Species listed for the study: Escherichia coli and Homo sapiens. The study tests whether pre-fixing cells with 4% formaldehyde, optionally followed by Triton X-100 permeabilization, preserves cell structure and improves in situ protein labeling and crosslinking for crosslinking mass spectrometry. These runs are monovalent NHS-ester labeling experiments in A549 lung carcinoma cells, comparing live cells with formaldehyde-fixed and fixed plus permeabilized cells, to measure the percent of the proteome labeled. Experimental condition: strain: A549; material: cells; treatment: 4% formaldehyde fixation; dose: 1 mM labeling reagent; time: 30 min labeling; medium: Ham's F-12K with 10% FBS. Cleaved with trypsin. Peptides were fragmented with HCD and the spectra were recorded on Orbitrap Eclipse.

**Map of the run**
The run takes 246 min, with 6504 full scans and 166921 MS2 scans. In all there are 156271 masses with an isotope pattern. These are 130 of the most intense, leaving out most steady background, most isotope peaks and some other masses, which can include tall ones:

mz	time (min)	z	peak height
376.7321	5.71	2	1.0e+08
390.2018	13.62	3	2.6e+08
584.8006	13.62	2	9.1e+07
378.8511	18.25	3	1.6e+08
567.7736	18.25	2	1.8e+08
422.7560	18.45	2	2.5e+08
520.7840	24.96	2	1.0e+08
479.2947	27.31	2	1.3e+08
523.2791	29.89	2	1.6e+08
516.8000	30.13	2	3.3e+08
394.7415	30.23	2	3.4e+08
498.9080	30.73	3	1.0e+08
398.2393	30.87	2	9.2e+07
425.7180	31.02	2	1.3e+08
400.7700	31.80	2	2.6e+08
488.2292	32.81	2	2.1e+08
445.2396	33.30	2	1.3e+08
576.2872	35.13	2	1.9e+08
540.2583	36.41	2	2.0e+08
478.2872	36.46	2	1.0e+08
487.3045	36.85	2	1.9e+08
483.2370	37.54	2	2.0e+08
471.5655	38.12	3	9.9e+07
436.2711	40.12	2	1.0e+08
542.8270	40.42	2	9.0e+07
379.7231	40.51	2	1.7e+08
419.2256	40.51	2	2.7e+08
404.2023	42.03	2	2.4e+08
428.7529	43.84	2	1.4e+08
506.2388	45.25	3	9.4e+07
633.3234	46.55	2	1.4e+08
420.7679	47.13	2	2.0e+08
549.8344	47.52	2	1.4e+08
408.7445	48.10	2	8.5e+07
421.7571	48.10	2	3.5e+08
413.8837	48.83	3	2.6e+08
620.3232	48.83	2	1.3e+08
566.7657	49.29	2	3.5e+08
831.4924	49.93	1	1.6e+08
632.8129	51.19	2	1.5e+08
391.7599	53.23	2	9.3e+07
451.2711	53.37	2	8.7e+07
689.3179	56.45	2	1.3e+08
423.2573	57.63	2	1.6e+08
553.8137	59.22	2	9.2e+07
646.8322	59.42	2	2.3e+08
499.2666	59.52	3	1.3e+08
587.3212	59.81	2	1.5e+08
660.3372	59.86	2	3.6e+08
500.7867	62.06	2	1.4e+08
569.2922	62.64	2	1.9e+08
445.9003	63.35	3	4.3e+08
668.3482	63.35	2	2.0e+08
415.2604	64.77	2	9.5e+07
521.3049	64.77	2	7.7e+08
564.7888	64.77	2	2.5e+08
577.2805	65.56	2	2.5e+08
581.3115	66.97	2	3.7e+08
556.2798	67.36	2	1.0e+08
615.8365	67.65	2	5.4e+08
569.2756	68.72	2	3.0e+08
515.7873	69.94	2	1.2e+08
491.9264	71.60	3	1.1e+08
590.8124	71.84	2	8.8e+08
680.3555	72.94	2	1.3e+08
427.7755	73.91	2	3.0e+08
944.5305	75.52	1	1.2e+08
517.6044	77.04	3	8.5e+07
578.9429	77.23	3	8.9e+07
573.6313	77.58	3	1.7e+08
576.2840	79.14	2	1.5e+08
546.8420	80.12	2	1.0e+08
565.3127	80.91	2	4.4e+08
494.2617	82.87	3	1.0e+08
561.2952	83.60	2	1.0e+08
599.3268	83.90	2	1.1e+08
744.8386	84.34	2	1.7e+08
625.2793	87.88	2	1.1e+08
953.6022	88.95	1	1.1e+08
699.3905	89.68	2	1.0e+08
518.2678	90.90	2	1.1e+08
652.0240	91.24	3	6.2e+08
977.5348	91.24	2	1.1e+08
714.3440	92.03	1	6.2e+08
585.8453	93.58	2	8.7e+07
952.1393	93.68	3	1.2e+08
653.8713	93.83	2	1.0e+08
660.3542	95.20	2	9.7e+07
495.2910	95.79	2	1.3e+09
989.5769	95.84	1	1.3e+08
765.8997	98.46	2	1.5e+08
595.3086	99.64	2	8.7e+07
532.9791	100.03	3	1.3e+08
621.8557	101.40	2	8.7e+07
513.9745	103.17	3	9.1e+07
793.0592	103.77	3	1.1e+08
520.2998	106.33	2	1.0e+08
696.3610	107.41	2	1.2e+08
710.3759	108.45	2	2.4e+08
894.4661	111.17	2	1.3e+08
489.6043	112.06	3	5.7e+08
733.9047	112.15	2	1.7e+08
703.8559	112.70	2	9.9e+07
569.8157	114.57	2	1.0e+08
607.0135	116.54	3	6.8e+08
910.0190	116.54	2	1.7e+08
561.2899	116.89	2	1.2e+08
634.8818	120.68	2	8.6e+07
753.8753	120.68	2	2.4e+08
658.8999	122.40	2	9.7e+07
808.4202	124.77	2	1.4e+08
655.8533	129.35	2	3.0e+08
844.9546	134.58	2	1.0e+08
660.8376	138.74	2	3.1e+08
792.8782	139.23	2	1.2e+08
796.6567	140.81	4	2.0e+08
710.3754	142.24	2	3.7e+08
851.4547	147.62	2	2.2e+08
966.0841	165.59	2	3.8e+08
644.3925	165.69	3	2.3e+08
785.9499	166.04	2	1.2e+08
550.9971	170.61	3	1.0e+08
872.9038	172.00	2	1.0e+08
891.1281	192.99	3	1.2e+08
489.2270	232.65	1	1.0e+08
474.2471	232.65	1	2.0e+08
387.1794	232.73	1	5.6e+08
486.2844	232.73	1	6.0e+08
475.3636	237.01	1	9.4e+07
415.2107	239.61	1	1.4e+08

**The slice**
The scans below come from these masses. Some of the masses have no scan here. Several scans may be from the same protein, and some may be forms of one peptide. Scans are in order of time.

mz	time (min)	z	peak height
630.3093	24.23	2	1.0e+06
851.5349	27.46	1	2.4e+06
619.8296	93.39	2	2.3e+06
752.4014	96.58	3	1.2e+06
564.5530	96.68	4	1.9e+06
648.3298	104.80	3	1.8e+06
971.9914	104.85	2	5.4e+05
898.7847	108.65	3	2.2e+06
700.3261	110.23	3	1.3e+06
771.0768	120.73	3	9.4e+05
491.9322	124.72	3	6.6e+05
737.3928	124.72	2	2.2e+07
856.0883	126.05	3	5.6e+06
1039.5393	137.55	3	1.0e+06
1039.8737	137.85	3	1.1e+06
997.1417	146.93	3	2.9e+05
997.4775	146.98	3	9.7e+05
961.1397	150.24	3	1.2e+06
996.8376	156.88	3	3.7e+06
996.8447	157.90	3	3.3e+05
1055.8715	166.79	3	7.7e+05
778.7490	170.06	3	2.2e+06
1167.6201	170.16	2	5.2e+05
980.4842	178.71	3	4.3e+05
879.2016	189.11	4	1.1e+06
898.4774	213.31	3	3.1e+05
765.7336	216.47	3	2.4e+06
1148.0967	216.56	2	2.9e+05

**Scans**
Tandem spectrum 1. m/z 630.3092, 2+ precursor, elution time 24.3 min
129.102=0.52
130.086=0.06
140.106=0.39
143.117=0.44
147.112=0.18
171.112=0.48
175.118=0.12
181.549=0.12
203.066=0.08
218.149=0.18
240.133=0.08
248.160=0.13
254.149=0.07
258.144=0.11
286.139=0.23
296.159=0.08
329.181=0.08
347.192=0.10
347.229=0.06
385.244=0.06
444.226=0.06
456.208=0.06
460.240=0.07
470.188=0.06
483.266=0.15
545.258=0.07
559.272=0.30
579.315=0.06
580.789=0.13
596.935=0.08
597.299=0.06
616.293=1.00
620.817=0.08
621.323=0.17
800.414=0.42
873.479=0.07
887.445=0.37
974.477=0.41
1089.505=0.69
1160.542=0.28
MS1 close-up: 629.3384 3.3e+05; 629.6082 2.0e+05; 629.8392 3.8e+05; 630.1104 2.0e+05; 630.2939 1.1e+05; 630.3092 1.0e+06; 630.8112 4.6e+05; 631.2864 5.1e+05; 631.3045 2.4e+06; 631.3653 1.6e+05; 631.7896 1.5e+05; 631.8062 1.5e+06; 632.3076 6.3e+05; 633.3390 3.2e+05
Call: VADSSK[Propionyl]GPDEAK (0.90)
Peak identities: [(616.293, "y6"), (1089.505, "y10"), (129.102, "y1-H2O"), (171.112, "b2"), (143.117, "a2"), (800.414, "y7"), (974.477, "y9"), (887.445, "y8"), (559.272, "y5"), (1160.542, "y11"), (286.139, "b3"), (147.112, "y1"), (218.149, "y2"), (258.144, "a3"), (347.192, "y3"), (203.066, "int(DS)"), (329.181, "y3-H2O"), (545.258, "y10++"), (444.226, "y8++"), (130.086, "y1-NH3")]

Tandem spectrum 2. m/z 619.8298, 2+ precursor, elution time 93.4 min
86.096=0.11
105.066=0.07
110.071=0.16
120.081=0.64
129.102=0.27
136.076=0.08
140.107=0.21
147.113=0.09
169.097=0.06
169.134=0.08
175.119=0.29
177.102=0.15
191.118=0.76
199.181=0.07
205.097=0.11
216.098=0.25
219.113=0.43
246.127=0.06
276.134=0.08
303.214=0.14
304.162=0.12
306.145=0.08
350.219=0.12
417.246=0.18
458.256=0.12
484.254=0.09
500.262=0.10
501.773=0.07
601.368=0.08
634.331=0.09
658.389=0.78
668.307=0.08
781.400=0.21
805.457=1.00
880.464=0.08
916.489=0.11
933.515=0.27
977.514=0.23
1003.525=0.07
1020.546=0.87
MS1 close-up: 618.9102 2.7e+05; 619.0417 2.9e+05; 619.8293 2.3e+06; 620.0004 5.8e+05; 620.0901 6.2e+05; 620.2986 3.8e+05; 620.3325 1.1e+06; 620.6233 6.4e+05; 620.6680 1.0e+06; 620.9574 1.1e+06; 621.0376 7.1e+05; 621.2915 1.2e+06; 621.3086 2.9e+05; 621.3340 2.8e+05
Call: AFSQFGK[Propionyl]LER (0.90)
Peak identities: [(805.457, "y6"), (1020.546, "y8"), (658.389, "y5"), (191.118, "a2"), (120.081, "imm. F"), (219.113, "b2"), (175.119, "y1"), (933.515, "y7"), (216.098, "int(SQ)"), (417.246, "y3"), (177.102, "int(FG-CO)"), (304.162, "y2"), (458.256, "y7-H2O++"), (86.096, "imm. L/I"), (916.489, "y7-NH3"), (205.097, "int(FG)"), (276.134, "int(QF)"), (601.368, "y4"), (306.145, "b3"), (1003.525, "y8-NH3"), (501.773, "y8-H2O++")]

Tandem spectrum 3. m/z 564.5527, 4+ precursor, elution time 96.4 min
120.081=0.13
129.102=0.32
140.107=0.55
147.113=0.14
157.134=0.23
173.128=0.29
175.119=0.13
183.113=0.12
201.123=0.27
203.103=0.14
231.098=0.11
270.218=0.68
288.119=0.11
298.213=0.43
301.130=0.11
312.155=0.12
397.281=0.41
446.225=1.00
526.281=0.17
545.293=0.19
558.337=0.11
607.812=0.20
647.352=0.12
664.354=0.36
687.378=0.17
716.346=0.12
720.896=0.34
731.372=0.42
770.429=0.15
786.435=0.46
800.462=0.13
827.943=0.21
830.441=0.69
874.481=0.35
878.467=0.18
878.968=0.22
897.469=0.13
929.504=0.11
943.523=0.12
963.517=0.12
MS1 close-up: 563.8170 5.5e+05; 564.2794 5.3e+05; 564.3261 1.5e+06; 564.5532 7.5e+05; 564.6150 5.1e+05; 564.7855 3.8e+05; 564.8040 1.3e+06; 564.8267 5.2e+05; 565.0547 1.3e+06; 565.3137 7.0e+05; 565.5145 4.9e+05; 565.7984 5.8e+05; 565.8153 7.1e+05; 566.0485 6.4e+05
Call: VTEGLTDVILYHQPDDK[Propionyl]KK (0.50); or VTEGLTDVILYHQPDDKK[Propionyl]K (0.35)
Too few site-determining ions to place the modification firmly.
Peak identities for the leading candidate: [(786.435, "y6"), (664.354, "y10++"), (720.896, "y11++"), (129.102, "y1-H2O"), (173.128, "a2"), (201.123, "b2"), (878.968, "y14++ 13C"), (827.943, "y13++"), (607.812, "y9++"), (878.467, "y14++"), (526.281, "y8++"), (770.429, "y12++"), (147.113, "y1"), (897.469, "y7-NH3"), (183.113, "b2-H2O"), (963.517, "y16++"), (312.155, "b3-H2O"), (716.346, "b7"), (288.119, "int(TEG)")]

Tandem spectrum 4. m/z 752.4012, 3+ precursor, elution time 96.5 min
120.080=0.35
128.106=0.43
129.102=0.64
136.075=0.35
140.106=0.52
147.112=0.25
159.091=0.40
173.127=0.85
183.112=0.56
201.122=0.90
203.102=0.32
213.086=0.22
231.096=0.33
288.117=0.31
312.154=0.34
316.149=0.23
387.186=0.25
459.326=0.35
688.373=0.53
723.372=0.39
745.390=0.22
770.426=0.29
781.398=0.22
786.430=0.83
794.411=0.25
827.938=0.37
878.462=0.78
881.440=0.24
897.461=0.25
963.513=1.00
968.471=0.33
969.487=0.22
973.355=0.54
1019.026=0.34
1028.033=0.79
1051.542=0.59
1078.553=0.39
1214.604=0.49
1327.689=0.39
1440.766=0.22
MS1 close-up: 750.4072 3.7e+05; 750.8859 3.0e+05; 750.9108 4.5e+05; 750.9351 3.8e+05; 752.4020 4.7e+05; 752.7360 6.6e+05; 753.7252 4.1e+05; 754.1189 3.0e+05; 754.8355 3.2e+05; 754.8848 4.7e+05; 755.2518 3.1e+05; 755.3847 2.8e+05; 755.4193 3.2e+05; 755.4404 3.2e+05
Call: VTEGLTDVILYHQPDDK[Propionyl]KK (0.55); or VTEGLTDVILYHQPDDKK[Propionyl]K (0.35)
Too few site-determining ions to place the modification firmly.
Peak identities for the leading candidate: [(963.513, "y16++"), (201.122, "b2"), (173.127, "a2"), (786.430, "y6"), (1028.033, "y17++"), (878.462, "y14++"), (129.102, "y1-H2O"), (1051.542, "y8"), (183.112, "b2-H2O"), (1214.604, "y9"), (1327.689, "y10"), (1078.553, "y18++"), (827.938, "y13++"), (459.326, "y3"), (136.075, "imm. Y"), (312.154, "b3-H2O"), (1019.026, "y17-H2O++"), (231.096, "int(TE)"), (203.102, "int(TE-CO)"), (288.117, "int(TEG)"), (770.426, "y12++"), (147.112, "y1"), (387.186, "b4"), (897.461, "y7-NH3"), (316.149, "int(TDV)"), (213.086, "int(PD)"), (1440.766, "y11")]

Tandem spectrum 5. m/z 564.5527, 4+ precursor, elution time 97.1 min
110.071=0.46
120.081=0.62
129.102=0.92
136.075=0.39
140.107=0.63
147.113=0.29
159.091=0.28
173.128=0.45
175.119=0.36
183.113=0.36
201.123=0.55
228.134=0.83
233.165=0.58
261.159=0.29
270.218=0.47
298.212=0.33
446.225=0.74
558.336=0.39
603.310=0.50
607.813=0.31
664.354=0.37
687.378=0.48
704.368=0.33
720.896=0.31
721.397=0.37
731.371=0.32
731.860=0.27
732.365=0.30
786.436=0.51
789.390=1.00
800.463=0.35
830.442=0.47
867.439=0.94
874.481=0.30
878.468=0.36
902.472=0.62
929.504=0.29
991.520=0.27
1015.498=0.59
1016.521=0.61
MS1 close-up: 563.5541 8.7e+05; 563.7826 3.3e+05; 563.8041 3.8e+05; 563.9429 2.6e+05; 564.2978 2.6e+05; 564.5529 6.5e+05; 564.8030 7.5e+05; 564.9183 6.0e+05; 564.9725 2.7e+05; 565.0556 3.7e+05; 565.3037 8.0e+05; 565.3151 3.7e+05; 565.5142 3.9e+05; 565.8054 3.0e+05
Call: VTEGLTDVILYHQPDDK[Propionyl]KK (0.20); or VTEGLTDVILYHQPDDKK[Propionyl]K (0.15)
Too few site-determining ions to place the modification firmly.
Peak identities for the leading candidate: [(129.102, "y1-H2O"), (201.123, "b2"), (786.436, "y6"), (110.071, "imm. H"), (173.128, "a2"), (136.075, "imm. Y"), (664.354, "y10++"), (721.397, "y11++ 13C"), (878.468, "y14++"), (183.113, "b2-H2O"), (607.813, "y9++"), (720.896, "y11++"), (147.113, "y1")]

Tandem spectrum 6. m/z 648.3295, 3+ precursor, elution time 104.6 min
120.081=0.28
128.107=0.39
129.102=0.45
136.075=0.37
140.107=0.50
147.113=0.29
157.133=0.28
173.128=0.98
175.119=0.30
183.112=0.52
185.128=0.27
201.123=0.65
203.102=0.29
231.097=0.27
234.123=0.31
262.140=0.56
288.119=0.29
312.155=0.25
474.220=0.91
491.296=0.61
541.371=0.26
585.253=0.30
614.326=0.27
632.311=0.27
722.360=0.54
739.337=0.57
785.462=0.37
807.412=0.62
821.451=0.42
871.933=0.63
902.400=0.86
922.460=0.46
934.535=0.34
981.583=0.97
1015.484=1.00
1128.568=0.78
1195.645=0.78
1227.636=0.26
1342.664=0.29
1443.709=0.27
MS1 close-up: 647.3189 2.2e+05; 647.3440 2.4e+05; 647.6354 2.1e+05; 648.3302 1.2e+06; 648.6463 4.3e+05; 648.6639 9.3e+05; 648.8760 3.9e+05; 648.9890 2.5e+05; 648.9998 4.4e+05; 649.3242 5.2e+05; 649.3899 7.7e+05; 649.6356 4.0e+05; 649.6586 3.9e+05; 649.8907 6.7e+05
Call: VTEGLTDVILYHQPDDK (0.99)
Peak identities: [(1015.484, "y8"), (173.128, "a2"), (474.220, "y4"), (902.400, "y7"), (1128.568, "y9"), (201.123, "b2"), (871.933, "y15++"), (807.412, "y14++"), (739.337, "y6"), (262.140, "y2"), (722.360, "y12++"), (183.112, "b2-H2O"), (922.460, "y16++"), (129.102, "y1-H2O"), (136.075, "imm. Y"), (585.253, "y5-NH3"), (1342.664, "y11"), (288.119, "int(TEG)"), (147.113, "y1"), (203.102, "int(TE-CO)"), (1443.709, "y12"), (614.326, "y10++"), (231.097, "int(TE)"), (1227.636, "y10"), (312.155, "b3-H2O")]

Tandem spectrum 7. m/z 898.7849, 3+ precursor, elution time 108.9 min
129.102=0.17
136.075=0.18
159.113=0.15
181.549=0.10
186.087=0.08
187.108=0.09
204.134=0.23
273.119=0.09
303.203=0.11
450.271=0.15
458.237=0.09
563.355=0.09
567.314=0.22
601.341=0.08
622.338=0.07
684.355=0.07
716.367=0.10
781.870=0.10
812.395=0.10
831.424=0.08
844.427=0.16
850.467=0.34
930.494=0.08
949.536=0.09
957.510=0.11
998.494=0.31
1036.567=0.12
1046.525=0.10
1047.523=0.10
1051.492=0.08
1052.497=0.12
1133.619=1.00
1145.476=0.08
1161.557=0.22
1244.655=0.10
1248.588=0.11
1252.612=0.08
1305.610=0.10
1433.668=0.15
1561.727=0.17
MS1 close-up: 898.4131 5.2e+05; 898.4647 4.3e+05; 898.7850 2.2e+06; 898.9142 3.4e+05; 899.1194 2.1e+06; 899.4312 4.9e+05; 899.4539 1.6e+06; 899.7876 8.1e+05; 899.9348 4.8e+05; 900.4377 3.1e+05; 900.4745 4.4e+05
Call: KYGGPPPDSVYSGQQPSVGTEIFVGK (0.99)
Peak identities: [(1133.619, "y11"), (850.467, "y8"), (998.494, "b10"), (204.134, "y2"), (567.314, "y11++"), (1161.557, "b11"), (136.075, "imm. Y"), (129.102, "y1-H2O"), (1561.727, "b15"), (450.271, "y4"), (1433.668, "b14"), (1036.567, "y10"), (1248.588, "b12"), (303.203, "y3"), (1305.610, "b13"), (812.395, "b8"), (1244.655, "y12-NH3"), (273.119, "int(SGQ)"), (949.536, "y9"), (563.355, "y5"), (187.108, "y2-NH3"), (186.087, "int(GQ)"), (622.338, "y12-H2O++")]

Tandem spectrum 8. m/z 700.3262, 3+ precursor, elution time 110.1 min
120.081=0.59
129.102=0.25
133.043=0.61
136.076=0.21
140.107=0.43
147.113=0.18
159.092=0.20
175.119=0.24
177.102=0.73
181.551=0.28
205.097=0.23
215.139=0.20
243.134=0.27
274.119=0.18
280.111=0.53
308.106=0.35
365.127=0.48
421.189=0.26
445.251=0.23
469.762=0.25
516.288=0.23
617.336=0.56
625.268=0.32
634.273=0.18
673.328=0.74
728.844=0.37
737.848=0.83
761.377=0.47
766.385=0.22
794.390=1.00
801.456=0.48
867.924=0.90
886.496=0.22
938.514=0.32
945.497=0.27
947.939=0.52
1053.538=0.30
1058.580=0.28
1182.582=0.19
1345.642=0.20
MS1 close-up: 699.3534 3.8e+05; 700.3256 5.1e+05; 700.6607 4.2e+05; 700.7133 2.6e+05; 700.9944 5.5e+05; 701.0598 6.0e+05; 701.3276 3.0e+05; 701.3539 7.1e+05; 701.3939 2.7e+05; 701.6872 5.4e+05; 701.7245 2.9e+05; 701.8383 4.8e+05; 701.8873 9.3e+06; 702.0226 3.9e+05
Call: GFC[Carbamidomethyl]FLEYEDHK[Propionyl]TAAQAR (0.90)
Peak identities: [(794.390, "y13++"), (867.924, "y14++"), (737.848, "y12++"), (673.328, "y11++"), (177.102, "a2"), (133.043, "imm. C(cam)"), (120.081, "imm. F"), (617.336, "y6"), (280.111, "int(FC[Carbamidomethyl]-CO)"), (947.939, "y15++"), (801.456, "y7"), (365.127, "b3"), (728.844, "y12-H2O++"), (308.106, "int(FC[Carbamidomethyl])"), (938.514, "y8"), (1053.538, "y9"), (243.134, "int(LE)"), (421.189, "int(C[Carbamidomethyl]FL)"), (469.762, "y8++"), (175.119, "y1"), (516.288, "y5"), (445.251, "y4"), (205.097, "b2"), (136.076, "imm. Y"), (215.139, "int(LE-CO)"), (1345.642, "y11"), (1182.582, "y10")]

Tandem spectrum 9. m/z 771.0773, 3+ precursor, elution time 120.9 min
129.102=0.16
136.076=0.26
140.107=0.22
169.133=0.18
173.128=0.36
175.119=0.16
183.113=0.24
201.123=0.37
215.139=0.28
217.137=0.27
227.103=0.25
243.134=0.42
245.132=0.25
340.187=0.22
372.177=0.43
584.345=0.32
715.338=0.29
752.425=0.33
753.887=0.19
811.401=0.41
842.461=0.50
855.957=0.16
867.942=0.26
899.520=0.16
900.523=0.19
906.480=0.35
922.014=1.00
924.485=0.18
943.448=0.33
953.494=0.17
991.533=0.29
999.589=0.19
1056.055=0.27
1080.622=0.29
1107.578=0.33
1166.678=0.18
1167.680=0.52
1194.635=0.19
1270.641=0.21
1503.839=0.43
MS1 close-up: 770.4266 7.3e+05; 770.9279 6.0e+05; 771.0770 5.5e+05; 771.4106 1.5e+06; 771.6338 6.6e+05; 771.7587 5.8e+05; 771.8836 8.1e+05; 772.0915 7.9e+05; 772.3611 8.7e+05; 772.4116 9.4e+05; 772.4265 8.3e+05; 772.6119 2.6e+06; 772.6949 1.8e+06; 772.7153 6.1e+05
Call: VTEGLTDVILYHQPDDK[Propionyl]K[Propionyl]K (0.40)
Peak identities: [(842.461, "y6"), (201.123, "b2"), (173.128, "a2"), (906.480, "y14++"), (1107.578, "y8"), (991.533, "y16++"), (1056.055, "y17++"), (136.076, "imm. Y"), (183.113, "b2-H2O"), (1270.641, "y9"), (953.494, "y7-NH3"), (129.102, "y1-H2O"), (855.957, "y13++")]

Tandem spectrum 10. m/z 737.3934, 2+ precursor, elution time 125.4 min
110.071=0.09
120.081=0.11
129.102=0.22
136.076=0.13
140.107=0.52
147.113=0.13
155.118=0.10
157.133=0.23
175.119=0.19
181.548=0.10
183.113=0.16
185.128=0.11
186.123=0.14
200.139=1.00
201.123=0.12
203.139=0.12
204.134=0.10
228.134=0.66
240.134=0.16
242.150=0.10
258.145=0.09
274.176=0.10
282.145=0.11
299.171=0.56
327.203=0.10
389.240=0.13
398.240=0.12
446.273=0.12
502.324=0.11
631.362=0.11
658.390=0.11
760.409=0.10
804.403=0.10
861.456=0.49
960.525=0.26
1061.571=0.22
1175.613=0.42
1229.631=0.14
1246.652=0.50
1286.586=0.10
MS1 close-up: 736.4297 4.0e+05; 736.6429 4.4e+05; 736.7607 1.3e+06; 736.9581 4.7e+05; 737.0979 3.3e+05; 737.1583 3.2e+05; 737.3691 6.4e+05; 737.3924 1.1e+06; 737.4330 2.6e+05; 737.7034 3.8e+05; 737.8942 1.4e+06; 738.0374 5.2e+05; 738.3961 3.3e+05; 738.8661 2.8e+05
Call: NLANTVTEEILEK (0.99)
Peak identities: [(200.139, "a2"), (228.134, "b2"), (299.171, "b3"), (1246.652, "y11"), (861.456, "y7"), (1175.613, "y10"), (960.525, "y8"), (157.133, "int(LA-CO)"), (129.102, "y1-H2O"), (1061.571, "y9"), (183.113, "int(TV-H2O)"), (1229.631, "y11-NH3"), (389.240, "y3"), (147.113, "y1"), (201.123, "int(TV)"), (282.145, "b3-NH3"), (185.128, "int(LA)"), (502.324, "y4"), (631.362, "y5"), (760.409, "y6"), (258.145, "y2-H2O")]

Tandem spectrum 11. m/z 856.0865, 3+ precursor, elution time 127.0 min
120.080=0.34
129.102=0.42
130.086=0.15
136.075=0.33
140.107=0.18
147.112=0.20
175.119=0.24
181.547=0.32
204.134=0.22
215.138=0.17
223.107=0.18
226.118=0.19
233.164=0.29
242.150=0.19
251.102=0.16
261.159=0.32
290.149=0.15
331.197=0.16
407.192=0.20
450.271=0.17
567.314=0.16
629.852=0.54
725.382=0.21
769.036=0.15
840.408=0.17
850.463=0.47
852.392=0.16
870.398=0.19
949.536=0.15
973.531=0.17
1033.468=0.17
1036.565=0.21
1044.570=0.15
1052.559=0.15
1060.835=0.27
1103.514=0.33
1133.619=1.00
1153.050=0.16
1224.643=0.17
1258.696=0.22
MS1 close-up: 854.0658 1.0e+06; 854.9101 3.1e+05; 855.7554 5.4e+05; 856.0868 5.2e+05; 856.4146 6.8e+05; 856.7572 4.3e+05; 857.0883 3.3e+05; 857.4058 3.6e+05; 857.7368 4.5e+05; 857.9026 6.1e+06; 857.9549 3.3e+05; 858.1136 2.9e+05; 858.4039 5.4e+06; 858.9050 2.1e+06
Against scan 7, this peptide measures about 128.10 Da lighter. Recurring here: that scan's y2, y4, y8, y9, y10, y11 and y11++. Shifted by that mass: that scan's b10 to 870.398 (b9 here), b11 to 1033.468 (b10 here).
Call: YGGPPPDSVYSGQQPSVGTEIFVGK (0.90)
Peak identities: [(1133.619, "y11"), (850.463, "y8"), (129.102, "y1-H2O"), (120.080, "imm. F"), (136.075, "imm. Y"), (261.159, "int(IF)"), (233.164, "int(IF-CO)"), (204.134, "y2"), (1036.565, "y10"), (407.192, "int(PPPD)"), (147.112, "y1"), (870.398, "b9"), (226.118, "int(QP)"), (223.107, "int(YS-CO)"), (450.271, "y4"), (840.408, "y16-NH3++"), (1033.468, "b10"), (852.392, "b9-H2O"), (567.314, "y11++"), (251.102, "int(YS)"), (949.536, "y9"), (130.086, "y1-NH3")]

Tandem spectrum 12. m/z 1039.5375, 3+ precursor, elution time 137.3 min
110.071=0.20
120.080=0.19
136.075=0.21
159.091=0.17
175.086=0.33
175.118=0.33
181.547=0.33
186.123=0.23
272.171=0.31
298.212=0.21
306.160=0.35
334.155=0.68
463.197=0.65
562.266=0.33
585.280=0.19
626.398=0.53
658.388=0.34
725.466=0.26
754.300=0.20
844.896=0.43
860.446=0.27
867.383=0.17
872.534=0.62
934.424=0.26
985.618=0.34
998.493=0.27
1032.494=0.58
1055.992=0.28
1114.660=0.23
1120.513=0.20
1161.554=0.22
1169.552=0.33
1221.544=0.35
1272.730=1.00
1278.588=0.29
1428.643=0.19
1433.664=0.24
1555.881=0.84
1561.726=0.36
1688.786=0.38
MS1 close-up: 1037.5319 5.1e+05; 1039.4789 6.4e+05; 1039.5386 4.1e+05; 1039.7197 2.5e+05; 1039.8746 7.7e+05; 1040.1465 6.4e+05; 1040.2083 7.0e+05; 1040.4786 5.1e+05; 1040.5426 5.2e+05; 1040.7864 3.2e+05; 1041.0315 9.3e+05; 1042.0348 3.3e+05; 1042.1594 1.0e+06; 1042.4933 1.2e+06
Call: KYGGPPPDSVYSGQQPSVGTEIFVGK[Propionyl]IPR (0.40)
Peak identities: [(1272.730, "y11"), (1555.881, "y14"), (872.534, "y7"), (626.398, "y5"), (1561.726, "b15"), (985.618, "y8"), (175.118, "y1"), (272.171, "y2"), (998.493, "b10"), (725.466, "y6"), (1433.664, "b14"), (1114.660, "y9"), (1161.554, "b11"), (136.075, "imm. Y"), (298.212, "int(K[Propionyl]I)"), (120.080, "imm. F")]

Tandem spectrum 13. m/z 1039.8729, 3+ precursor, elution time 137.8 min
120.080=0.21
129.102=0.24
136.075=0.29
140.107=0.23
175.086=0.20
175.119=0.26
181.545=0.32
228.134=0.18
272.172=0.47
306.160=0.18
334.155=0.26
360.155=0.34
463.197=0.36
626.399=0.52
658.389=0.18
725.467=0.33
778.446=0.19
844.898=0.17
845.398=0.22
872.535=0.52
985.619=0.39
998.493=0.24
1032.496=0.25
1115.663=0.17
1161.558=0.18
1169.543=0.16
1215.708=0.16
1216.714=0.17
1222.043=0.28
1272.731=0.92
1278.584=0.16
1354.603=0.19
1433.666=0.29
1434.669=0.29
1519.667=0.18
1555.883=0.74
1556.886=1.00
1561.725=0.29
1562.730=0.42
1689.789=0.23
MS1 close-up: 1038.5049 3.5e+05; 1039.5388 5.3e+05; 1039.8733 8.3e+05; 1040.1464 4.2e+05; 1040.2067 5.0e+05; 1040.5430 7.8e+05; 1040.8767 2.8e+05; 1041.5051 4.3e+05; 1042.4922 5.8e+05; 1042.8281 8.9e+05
Call: KYGGPPPDSVYSGQQPSVGTEIFVGK[Propionyl]IPR at M+1 (0.40)
Peak identities: [(1556.886, "y14 13C"), (1272.731, "y11"), (1555.883, "y14"), (626.399, "y5"), (872.535, "y7"), (272.172, "y2"), (1562.730, "b15 13C"), (985.619, "y8"), (725.467, "y6"), (1434.669, "b14 13C"), (1561.725, "b15"), (1433.666, "b14"), (136.075, "imm. Y"), (175.119, "y1"), (998.493, "b10"), (120.080, "imm. F"), (778.446, "y14++"), (1161.558, "b11"), (1216.714, "y10 13C"), (1215.708, "y10")]

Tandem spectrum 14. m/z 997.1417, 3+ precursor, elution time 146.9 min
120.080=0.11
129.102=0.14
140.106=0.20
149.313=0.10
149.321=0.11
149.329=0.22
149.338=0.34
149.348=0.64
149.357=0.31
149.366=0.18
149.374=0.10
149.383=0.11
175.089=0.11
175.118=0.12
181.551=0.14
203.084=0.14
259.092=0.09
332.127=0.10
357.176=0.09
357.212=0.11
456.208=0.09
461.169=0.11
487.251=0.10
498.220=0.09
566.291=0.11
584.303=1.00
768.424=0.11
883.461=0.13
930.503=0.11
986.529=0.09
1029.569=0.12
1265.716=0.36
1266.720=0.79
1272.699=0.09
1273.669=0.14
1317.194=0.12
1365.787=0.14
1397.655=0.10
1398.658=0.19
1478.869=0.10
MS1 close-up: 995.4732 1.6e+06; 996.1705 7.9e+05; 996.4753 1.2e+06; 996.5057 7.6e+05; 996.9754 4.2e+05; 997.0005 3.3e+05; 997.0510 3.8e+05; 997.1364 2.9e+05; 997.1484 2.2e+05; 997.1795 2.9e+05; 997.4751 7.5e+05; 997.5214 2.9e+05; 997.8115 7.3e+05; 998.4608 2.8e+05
Call: AMEEMN[Deamidated]GK[Propionyl]DLEGENIEIVFAKPPDQK (0.35); or AMEEMNGK[Propionyl]DLEGEN[Deamidated]IEIVFAKPPDQK (0.05)
Peak identities for the leading candidate: [(584.303, "y5"), (129.102, "y1-H2O"), (203.084, "b2"), (1029.569, "y9"), (566.291, "y5-H2O"), (461.169, "b4"), (120.080, "imm. F"), (930.503, "y8"), (175.089, "a2"), (487.251, "y4"), (332.127, "b3"), (357.176, "int(N[Deamidated]GK[Propionyl])")]

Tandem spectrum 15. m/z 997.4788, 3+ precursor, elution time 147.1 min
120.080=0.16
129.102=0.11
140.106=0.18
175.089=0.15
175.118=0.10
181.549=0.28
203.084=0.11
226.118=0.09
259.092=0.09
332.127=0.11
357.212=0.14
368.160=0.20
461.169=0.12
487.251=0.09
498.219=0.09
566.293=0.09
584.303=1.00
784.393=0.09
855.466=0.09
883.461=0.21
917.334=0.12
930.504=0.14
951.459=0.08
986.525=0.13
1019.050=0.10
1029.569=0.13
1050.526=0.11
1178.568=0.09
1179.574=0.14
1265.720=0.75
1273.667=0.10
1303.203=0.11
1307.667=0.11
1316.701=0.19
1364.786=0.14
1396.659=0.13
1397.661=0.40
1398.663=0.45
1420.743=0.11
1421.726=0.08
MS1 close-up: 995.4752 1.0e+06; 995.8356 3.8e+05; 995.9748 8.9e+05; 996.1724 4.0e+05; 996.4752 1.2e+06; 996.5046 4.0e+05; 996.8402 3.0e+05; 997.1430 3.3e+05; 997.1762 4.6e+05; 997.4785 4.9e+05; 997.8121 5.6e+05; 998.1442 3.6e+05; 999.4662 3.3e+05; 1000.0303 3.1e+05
Call: AMEEMNGK[Propionyl]DLEGENIEIVFAKPPDQK at M+2 (0.30); or AMEEMN[Deamidated]GKDLEGENIEIVFAK[Propionyl]PPDQK at M+1 (0.05)
Peak identities for the leading candidate: [(584.303, "y5"), (120.080, "imm. F"), (175.089, "a2"), (930.504, "y8"), (1029.569, "y9"), (461.169, "b4"), (129.102, "y1-H2O"), (332.127, "b3"), (203.084, "b2"), (487.251, "y4"), (566.293, "y5-H2O")]

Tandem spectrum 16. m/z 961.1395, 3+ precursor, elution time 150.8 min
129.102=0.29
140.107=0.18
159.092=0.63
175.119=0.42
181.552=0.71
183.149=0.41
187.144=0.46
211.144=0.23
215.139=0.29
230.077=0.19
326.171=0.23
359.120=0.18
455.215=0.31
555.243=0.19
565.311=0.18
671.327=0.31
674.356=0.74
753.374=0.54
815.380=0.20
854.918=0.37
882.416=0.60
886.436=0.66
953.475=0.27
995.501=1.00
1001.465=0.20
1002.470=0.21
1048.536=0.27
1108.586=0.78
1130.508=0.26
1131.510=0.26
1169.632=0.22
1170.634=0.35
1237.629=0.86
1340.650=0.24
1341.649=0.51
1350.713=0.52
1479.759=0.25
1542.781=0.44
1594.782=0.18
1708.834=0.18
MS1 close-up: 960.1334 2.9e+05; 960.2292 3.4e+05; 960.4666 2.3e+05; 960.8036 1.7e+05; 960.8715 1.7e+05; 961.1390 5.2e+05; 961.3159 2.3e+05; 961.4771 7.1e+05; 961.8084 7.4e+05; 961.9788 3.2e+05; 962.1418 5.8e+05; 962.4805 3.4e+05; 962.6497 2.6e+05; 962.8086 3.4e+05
Call: VKVWGNVGTVEWADPIEDPDPEVMAK (0.60)
Peak identities: [(674.356, "y6"), (886.436, "y8"), (159.092, "imm. W"), (455.215, "int(DPIE)"), (129.102, "y1-H2O"), (1131.510, "y10 13C"), (1130.508, "y10"), (1340.650, "y12"), (211.144, "b2-NH3"), (326.171, "int(DPI)"), (1169.632, "b11"), (1002.470, "y9 13C"), (1001.465, "y9")]
Likely also present: TLNDELEIIEGMKFDR (2+), giving y1 175.119, b2 215.139, y4 565.311, y6 753.374, b7 815.380, y7 882.416, y8 995.501, y9 1108.586, y10 1237.629, y11 1350.713, y12 1479.759, y13 1594.782, y14 1708.834

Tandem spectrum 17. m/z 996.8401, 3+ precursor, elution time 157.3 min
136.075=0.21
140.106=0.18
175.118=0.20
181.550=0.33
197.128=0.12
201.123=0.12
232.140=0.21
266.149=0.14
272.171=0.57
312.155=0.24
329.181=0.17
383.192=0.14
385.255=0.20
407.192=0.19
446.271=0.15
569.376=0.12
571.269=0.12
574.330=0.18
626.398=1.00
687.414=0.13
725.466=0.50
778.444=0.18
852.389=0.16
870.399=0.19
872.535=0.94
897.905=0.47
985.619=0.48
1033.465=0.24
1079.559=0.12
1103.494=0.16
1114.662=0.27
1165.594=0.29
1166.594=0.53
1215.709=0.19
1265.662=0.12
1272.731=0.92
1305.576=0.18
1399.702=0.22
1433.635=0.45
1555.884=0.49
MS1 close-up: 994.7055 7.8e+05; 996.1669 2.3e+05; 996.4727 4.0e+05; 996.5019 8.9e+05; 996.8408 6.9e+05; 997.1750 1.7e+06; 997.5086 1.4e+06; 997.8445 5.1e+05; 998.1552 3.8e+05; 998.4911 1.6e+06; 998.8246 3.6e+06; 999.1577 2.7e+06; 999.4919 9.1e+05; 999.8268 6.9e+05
Compared with scan 11, this peptide measures about 422.26 Da heavier. Shared peaks include that scan's b9 and b10. Moved by the same mass: scan 11's y1 to 569.376 (y4 here), y2 to 626.398 (y5 here), y4 to 872.535 (y7 here), y8 to 1272.731 (y11 here), y11 to 1555.884 (y14 here).
Call: YGGPPPDSVYSGQQPSVGTEIFVGK[Propionyl]IPR (0.90)
Peak identities: [(626.398, "y5"), (872.535, "y7"), (1272.731, "y11"), (272.171, "y2"), (725.466, "y6"), (1555.884, "y14"), (985.619, "y8"), (1433.635, "b14"), (1114.662, "y9"), (1033.465, "b10"), (136.075, "imm. Y"), (385.255, "y3"), (175.118, "y1"), (870.399, "b9"), (1215.709, "y10"), (407.192, "int(PPPD)"), (778.444, "y14++"), (1305.576, "b13"), (852.389, "b9-H2O"), (571.269, "int(PSVGTE)"), (569.376, "y4")]

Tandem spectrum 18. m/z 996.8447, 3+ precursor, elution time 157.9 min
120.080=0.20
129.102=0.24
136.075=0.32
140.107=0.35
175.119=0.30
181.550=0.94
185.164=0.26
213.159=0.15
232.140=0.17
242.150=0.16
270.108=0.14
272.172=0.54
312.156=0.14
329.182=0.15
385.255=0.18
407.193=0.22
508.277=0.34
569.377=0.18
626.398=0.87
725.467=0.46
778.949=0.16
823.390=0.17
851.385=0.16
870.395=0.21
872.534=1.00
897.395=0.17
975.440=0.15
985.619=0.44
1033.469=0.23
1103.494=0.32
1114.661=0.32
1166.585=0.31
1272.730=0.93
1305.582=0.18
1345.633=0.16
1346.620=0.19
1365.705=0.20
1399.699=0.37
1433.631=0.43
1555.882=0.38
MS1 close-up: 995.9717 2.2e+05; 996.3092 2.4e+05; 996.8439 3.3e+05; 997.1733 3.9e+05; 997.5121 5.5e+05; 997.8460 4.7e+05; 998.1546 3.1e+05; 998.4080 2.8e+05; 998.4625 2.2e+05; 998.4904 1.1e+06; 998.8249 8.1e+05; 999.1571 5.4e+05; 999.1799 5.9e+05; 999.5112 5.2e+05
The same precursor as scan 17. Recurring here: scan 17's y4, y5, y6, y7, y8, y9, y11 and y14.
Call: YGGPPPDSVYSGQQPSVGTEIFVGK[Propionyl]IPR (0.90)
Peak identities: [(872.534, "y7"), (1272.730, "y11"), (626.398, "y5"), (272.172, "y2"), (725.467, "y6"), (985.619, "y8"), (1433.631, "b14"), (1555.882, "y14"), (136.075, "imm. Y"), (1114.661, "y9"), (175.119, "y1"), (1033.469, "b10"), (407.193, "int(PPPD)"), (870.395, "b9"), (120.080, "imm. F"), (1305.582, "b13"), (385.255, "y3"), (569.377, "y4"), (242.150, "int(GK[Propionyl])")]

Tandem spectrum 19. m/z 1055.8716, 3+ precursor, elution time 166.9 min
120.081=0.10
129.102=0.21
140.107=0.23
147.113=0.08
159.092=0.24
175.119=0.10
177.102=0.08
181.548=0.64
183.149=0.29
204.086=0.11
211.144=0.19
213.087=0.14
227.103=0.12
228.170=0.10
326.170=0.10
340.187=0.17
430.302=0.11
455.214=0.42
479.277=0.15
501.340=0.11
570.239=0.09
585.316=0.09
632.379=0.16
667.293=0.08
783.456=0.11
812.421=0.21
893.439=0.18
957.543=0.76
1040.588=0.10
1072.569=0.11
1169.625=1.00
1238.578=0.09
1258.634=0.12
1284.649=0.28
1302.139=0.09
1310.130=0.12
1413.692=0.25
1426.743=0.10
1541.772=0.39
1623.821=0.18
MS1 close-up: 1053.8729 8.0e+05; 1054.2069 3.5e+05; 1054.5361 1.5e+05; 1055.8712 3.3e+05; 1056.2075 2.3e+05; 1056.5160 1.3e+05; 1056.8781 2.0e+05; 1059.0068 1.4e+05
Call: VKVWGNVGTVEWADPIEDPDPEVMAK[Propionyl]VK at M+1 (0.90)
Peak identities: [(1169.625, "b11"), (957.543, "y8"), (455.214, "int(DPIE)"), (1541.772, "b14"), (1284.649, "y11"), (1413.692, "y12"), (159.092, "imm. W"), (129.102, "y1-H2O"), (812.421, "y14++"), (211.144, "b2-NH3"), (1623.821, "y14"), (340.187, "int(PIE)"), (632.379, "y5"), (479.277, "y8++"), (213.087, "int(DP)"), (227.103, "int(PE)"), (501.340, "y4"), (1072.569, "y9"), (783.456, "b7"), (430.302, "y3"), (228.170, "b2"), (1040.588, "b10"), (1426.743, "b13"), (326.170, "int(DPI)"), (585.316, "b11++"), (147.113, "y1"), (667.293, "int(PIEDPD)")]

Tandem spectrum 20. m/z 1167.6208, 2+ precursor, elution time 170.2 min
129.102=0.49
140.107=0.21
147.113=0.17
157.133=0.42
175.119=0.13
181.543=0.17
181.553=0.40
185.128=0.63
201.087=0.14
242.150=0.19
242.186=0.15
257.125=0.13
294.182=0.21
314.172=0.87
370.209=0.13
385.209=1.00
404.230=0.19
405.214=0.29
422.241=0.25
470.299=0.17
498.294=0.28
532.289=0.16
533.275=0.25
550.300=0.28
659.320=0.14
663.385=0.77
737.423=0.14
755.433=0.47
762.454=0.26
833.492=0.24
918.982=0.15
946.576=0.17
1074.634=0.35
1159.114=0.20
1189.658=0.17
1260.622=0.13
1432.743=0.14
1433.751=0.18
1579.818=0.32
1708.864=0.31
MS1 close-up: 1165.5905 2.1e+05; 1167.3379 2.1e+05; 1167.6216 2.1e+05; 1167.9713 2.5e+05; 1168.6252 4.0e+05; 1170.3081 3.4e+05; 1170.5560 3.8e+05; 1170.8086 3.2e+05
Call: AIEALKEFNEDGALAVLQQFK (0.99)
Peak identities: [(385.209, "b4"), (314.172, "b3"), (663.385, "y5"), (185.128, "b2"), (129.102, "y1-H2O"), (755.433, "b7"), (157.133, "a2"), (1074.634, "y10"), (1579.818, "y14"), (1708.864, "y15"), (405.214, "y3-NH3"), (550.300, "y4"), (498.294, "b5"), (762.454, "y6"), (422.241, "y3"), (533.275, "y4-NH3"), (833.492, "y7"), (294.182, "y2"), (1159.114, "p-NH3++"), (242.150, "int(LQ)"), (404.230, "y3-H2O"), (1433.751, "y13 13C"), (470.299, "a5"), (1189.658, "y11"), (147.113, "y1"), (946.576, "y8"), (532.289, "y4-H2O"), (918.982, "y16++"), (242.186, "int(LK)"), (201.087, "int(EA)"), (659.320, "b12++"), (1432.743, "y13"), (737.423, "b7-H2O"), (1260.622, "b11"), (257.125, "int(QQ)"), (370.209, "int(LQQ)")]

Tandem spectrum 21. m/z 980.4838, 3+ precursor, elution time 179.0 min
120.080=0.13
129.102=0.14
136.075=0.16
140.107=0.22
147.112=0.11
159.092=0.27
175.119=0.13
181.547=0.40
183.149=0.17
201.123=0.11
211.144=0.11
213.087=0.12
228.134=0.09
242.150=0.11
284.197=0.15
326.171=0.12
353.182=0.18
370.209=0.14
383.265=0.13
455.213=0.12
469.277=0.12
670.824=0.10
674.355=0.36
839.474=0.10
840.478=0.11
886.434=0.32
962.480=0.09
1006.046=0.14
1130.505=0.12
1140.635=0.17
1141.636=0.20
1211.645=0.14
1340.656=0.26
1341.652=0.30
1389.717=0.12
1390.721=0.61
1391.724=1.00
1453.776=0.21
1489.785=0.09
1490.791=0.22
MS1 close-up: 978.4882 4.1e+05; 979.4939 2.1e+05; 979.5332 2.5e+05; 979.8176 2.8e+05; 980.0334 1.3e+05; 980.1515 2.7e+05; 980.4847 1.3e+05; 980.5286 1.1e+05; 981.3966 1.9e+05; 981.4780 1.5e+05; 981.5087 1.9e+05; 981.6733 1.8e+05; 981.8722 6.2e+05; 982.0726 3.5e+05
Call: VK[Propionyl]VWGNVGTVEWADPIEDPDPEVMAK at M+2 (0.40)
Peak identities: [(674.355, "y6"), (886.434, "y8"), (159.092, "imm. W"), (284.197, "b2"), (129.102, "y1-H2O"), (383.265, "b3"), (326.171, "int(DPI)"), (1130.505, "y10"), (455.213, "int(DPIE)"), (840.478, "b7 13C"), (147.112, "y1"), (201.123, "y2-NH3"), (670.824, "y12++"), (839.474, "b7")]

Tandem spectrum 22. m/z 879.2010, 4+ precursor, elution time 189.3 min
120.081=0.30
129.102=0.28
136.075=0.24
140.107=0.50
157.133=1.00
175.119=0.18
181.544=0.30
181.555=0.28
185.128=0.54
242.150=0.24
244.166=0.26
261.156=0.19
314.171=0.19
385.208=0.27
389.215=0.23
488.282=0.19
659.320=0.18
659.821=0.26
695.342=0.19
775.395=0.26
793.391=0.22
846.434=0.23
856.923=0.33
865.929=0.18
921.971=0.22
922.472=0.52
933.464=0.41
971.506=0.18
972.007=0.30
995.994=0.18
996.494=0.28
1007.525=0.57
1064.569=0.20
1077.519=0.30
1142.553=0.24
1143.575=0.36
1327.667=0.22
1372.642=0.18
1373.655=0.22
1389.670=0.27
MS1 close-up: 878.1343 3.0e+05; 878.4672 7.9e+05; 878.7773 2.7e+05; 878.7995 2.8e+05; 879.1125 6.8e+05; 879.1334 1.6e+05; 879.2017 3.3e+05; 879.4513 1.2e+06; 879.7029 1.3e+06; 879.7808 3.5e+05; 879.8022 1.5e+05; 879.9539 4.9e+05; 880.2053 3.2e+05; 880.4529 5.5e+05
Call: AIEALKEFNEDGALAVLQQFK[Propionyl]DSDLSHVQNK (0.30)
Peak identities: [(157.133, "a2"), (185.128, "b2"), (922.472, "y8-H2O"), (856.923, "y14-NH3++"), (120.081, "imm. F"), (972.007, "y16++ 13C"), (129.102, "y1-H2O"), (385.208, "b4"), (659.821, "b12++ 13C"), (242.150, "int(LQ)"), (1142.553, "y10"), (389.215, "y3"), (921.971, "y15++"), (261.156, "y2"), (695.342, "y6-NH3"), (488.282, "y4"), (314.171, "b3"), (971.506, "y16++"), (659.320, "b12++")]

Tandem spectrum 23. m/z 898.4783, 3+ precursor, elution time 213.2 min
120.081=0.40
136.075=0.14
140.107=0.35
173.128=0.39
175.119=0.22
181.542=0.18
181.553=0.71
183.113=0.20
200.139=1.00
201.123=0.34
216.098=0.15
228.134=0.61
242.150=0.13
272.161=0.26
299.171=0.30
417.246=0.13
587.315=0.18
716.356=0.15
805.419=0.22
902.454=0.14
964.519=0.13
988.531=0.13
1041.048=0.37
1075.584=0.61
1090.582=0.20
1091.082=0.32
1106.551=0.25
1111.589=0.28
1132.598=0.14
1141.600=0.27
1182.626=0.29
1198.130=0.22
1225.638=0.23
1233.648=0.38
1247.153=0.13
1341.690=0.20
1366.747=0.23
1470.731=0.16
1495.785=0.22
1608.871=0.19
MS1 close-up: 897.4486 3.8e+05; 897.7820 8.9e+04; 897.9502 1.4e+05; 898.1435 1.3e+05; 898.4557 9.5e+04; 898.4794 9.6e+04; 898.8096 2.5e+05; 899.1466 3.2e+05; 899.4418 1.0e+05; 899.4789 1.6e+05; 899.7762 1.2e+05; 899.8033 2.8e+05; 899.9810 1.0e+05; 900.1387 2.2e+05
Against scan 10, this peptide measures about 1219.64 Da heavier. Shared peaks include that scan's b2 and b3. Shifted by that mass: that scan's y1 to 1366.747 (y11 here), y3 to 1608.871 (y13 here).
Call: NLANTVTEEILEK[Propionyl]AFSQFGKLER (0.90)
Peak identities: [(200.139, "a2"), (228.134, "b2"), (120.081, "imm. F"), (173.128, "int(TV-CO)"), (1233.648, "y21++"), (1041.048, "y17++"), (201.123, "int(TV)"), (1091.082, "y18++ 13C"), (299.171, "b3"), (1182.626, "y10"), (1111.589, "y9"), (1366.747, "y11"), (1495.785, "y12"), (1198.130, "y20++"), (175.119, "y1"), (1090.582, "y18++"), (183.113, "int(TV-H2O)"), (1608.871, "y13"), (216.098, "int(NT)"), (1132.598, "y19-NH3++"), (964.519, "y8"), (417.246, "y3")]

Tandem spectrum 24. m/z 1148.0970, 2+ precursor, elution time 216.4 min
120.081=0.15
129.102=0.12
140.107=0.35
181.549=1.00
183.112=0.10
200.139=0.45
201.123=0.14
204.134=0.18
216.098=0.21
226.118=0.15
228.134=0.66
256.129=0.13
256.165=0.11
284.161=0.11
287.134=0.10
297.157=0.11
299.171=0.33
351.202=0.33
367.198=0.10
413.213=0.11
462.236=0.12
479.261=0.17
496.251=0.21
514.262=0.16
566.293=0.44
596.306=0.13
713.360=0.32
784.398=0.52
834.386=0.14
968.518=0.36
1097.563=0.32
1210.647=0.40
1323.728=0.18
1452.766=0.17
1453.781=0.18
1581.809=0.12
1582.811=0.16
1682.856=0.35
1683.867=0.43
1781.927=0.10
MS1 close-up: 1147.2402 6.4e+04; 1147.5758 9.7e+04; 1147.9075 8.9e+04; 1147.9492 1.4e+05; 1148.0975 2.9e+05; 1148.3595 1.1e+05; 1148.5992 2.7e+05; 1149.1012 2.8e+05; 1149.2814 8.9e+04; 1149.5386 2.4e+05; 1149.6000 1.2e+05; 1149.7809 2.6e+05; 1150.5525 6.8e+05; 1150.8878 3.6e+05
Relative to scan 23, the neutral mass is about 398.23 Da lighter. The peaks in common include that scan's b2 and b3. Moved by the same mass: that scan's y8 to 566.293 (y5 here), y9 to 713.360 (y6 here), y10 to 784.398 (y7 here), y11 to 968.518 (y8 here), y12 to 1097.563 (y9 here).
Call: NLANTVTEEILEK[Propionyl]AFSQFGK (0.90)
Peak identities: [(228.134, "b2"), (784.398, "y7"), (200.139, "a2"), (566.293, "y5"), (1683.867, "y14 13C"), (1210.647, "y10"), (968.518, "y8"), (1682.856, "y14"), (299.171, "b3"), (351.202, "y3"), (713.360, "y6"), (1097.563, "y9"), (216.098, "int(NT)"), (496.251, "b5-H2O"), (204.134, "y2"), (1453.781, "y12 13C"), (1323.728, "y11"), (1452.766, "y12"), (479.261, "y4"), (514.262, "b5"), (1582.811, "y13 13C"), (120.081, "imm. F"), (201.123, "int(TV)"), (596.306, "b6-NH3"), (1581.809, "y13"), (462.236, "y4-NH3"), (129.102, "y1-H2O"), (256.165, "int(K[Propionyl]A)"), (413.213, "b4"), (183.112, "int(TV-H2O)"), (1781.927, "y15"), (287.134, "int(ANT)")]

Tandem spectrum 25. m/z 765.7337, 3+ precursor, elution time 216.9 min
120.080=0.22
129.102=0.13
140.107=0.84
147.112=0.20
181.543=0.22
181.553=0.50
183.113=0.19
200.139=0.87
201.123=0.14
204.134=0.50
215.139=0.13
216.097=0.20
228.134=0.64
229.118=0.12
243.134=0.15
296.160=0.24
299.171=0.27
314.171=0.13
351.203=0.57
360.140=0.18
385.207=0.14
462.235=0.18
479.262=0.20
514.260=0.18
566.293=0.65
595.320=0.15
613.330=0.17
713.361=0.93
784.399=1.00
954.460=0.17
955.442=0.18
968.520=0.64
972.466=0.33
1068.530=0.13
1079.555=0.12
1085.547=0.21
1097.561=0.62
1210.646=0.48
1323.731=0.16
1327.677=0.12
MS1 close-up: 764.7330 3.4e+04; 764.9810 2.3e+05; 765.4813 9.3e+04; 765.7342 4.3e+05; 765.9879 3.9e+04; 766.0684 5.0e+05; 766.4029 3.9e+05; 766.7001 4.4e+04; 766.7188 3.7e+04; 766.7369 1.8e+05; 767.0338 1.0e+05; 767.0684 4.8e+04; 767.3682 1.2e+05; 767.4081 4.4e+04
Same neutral mass as scan 24, in a different charge state and at about the same time. The peaks in common include scan 24's y4, y5, y6, y7, y8, y9, y10 and y11.
Call: NLANTVTEEILEK[Propionyl]AFSQFGK (0.90)
Peak identities: [(784.399, "y7"), (713.361, "y6"), (200.139, "a2"), (566.293, "y5"), (228.134, "b2"), (968.520, "y8"), (1097.561, "y9"), (351.203, "y3"), (204.134, "y2"), (1210.646, "y10"), (972.466, "b9"), (299.171, "b3"), (296.160, "int(EK[Propionyl]-H2O)"), (120.080, "imm. F"), (1085.547, "b10"), (479.262, "y4"), (216.097, "int(NT)"), (147.112, "y1"), (183.113, "int(TV-H2O)"), (514.260, "b5"), (462.235, "y4-NH3"), (360.140, "int(TEE)"), (955.442, "b9-NH3"), (613.330, "b6"), (954.460, "b9-H2O"), (1323.731, "y11"), (595.320, "b6-H2O"), (243.134, "int(EI)"), (201.123, "int(TV)"), (385.207, "int(EK[Propionyl]A)"), (1068.530, "b10-NH3"), (314.171, "int(EK[Propionyl])"), (129.102, "y1-H2O"), (215.139, "int(EI-CO)"), (1079.555, "y9-H2O"), (1327.677, "b12")]

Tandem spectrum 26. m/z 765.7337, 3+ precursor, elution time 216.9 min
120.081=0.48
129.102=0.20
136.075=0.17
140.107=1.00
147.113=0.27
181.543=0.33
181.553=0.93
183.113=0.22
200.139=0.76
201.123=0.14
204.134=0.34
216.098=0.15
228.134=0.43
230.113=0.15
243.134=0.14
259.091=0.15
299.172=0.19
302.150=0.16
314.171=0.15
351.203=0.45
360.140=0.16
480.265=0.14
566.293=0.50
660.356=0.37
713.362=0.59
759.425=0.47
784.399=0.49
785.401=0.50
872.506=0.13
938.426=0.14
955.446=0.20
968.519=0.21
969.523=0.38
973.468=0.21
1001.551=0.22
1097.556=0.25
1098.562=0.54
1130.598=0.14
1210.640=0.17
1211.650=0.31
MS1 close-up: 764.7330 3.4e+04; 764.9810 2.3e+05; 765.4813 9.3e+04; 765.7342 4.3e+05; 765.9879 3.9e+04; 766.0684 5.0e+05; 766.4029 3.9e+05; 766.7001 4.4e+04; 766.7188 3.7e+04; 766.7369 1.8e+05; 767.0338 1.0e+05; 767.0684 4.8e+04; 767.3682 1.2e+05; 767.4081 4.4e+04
The same precursor as scan 25 and at about the same time. Shared peaks include scan 25's y2, y3, y5, y6, y7, y8, y9 and y10.
Call: NLANTVTEEILEK[Propionyl]AFSQFGK (0.90)
Peak identities: [(200.139, "a2"), (713.362, "y6"), (566.293, "y5"), (784.399, "y7"), (120.081, "imm. F"), (351.203, "y3"), (228.134, "b2"), (204.134, "y2"), (147.113, "y1"), (1097.556, "y9"), (183.113, "int(TV-H2O)"), (968.519, "y8"), (129.102, "y1-H2O"), (299.172, "b3"), (1210.640, "y10"), (360.140, "int(TEE)"), (216.098, "int(NT)"), (314.171, "int(EK[Propionyl])"), (259.091, "int(EE)"), (243.134, "int(EI)"), (201.123, "int(TV)")]

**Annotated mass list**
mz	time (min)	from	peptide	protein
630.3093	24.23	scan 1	VADSSK[Propionyl]GPDEAK	SYNCRIP
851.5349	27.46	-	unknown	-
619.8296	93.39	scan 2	AFSQFGK[Propionyl]LER	SYNCRIP
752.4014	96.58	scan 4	VTEGLTDVILYHQPDDK[Propionyl]KK (site uncertain)	SYNCRIP
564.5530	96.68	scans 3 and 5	VTEGLTDVILYHQPDDK[Propionyl]KK (site uncertain)	SYNCRIP
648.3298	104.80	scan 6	VTEGLTDVILYHQPDDK	SYNCRIP
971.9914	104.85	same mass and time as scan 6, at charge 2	VTEGLTDVILYHQPDDK	SYNCRIP
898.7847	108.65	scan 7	KYGGPPPDSVYSGQQPSVGTEIFVGK	SYNCRIP
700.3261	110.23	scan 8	GFC[Carbamidomethyl]FLEYEDHK[Propionyl]TAAQAR	SYNCRIP
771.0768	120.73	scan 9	VTEGLTDVILYHQPDDK[Propionyl]K[Propionyl]K (only a guess)	SYNCRIP, if the peptide is right
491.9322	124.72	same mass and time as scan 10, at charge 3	NLANTVTEEILEK	SYNCRIP
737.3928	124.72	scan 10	NLANTVTEEILEK	SYNCRIP
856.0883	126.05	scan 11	YGGPPPDSVYSGQQPSVGTEIFVGK	SYNCRIP
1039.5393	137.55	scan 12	KYGGPPPDSVYSGQQPSVGTEIFVGK[Propionyl]IPR (only a guess)	SYNCRIP, if the peptide is right
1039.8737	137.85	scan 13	KYGGPPPDSVYSGQQPSVGTEIFVGK[Propionyl]IPR at M+1 (only a guess)	SYNCRIP, if the peptide is right
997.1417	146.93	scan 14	AMEEMN[Deamidated]GK[Propionyl]DLEGENIEIVFAKPPDQK (only a guess)	SYNCRIP, if the peptide is right
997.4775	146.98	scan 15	AMEEMNGK[Propionyl]DLEGENIEIVFAKPPDQK at M+2 (only a guess)	SYNCRIP, if the peptide is right
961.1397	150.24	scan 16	VKVWGNVGTVEWADPIEDPDPEVMAK (uncertain)	SYNCRIP, if the peptide is right
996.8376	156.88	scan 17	YGGPPPDSVYSGQQPSVGTEIFVGK[Propionyl]IPR	SYNCRIP
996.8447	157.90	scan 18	YGGPPPDSVYSGQQPSVGTEIFVGK[Propionyl]IPR	SYNCRIP
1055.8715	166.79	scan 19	VKVWGNVGTVEWADPIEDPDPEVMAK[Propionyl]VK at M+1	SYNCRIP
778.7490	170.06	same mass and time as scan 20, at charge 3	AIEALKEFNEDGALAVLQQFK	SYNCRIP
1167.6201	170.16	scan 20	AIEALKEFNEDGALAVLQQFK	SYNCRIP
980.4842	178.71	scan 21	VK[Propionyl]VWGNVGTVEWADPIEDPDPEVMAK at M+2 (only a guess)	SYNCRIP, if the peptide is right
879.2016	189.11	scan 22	AIEALKEFNEDGALAVLQQFK[Propionyl]DSDLSHVQNK (only a guess)	SYNCRIP, if the peptide is right
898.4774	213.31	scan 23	NLANTVTEEILEK[Propionyl]AFSQFGKLER	SYNCRIP
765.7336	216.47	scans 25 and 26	NLANTVTEEILEK[Propionyl]AFSQFGK	SYNCRIP
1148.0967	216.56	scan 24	NLANTVTEEILEK[Propionyl]AFSQFGK	SYNCRIP

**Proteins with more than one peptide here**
- Scans 1, 2, 3, 4, 6, 7, 8, 10, 11, 17, 18, 19, 20, 23, 24, 25 and 26: 13 peptides of Heterogeneous nuclear ribonucleoprotein Q (SYNCRIP, O60506). These scans cover residues 61-81, 112-123, 143-171, 266-284, 287-303, 311-338 and 344-366 of its 623 residues. Scans 5, 9, 12, 13, 14, 15, 16, 21 and 22 may belong here too.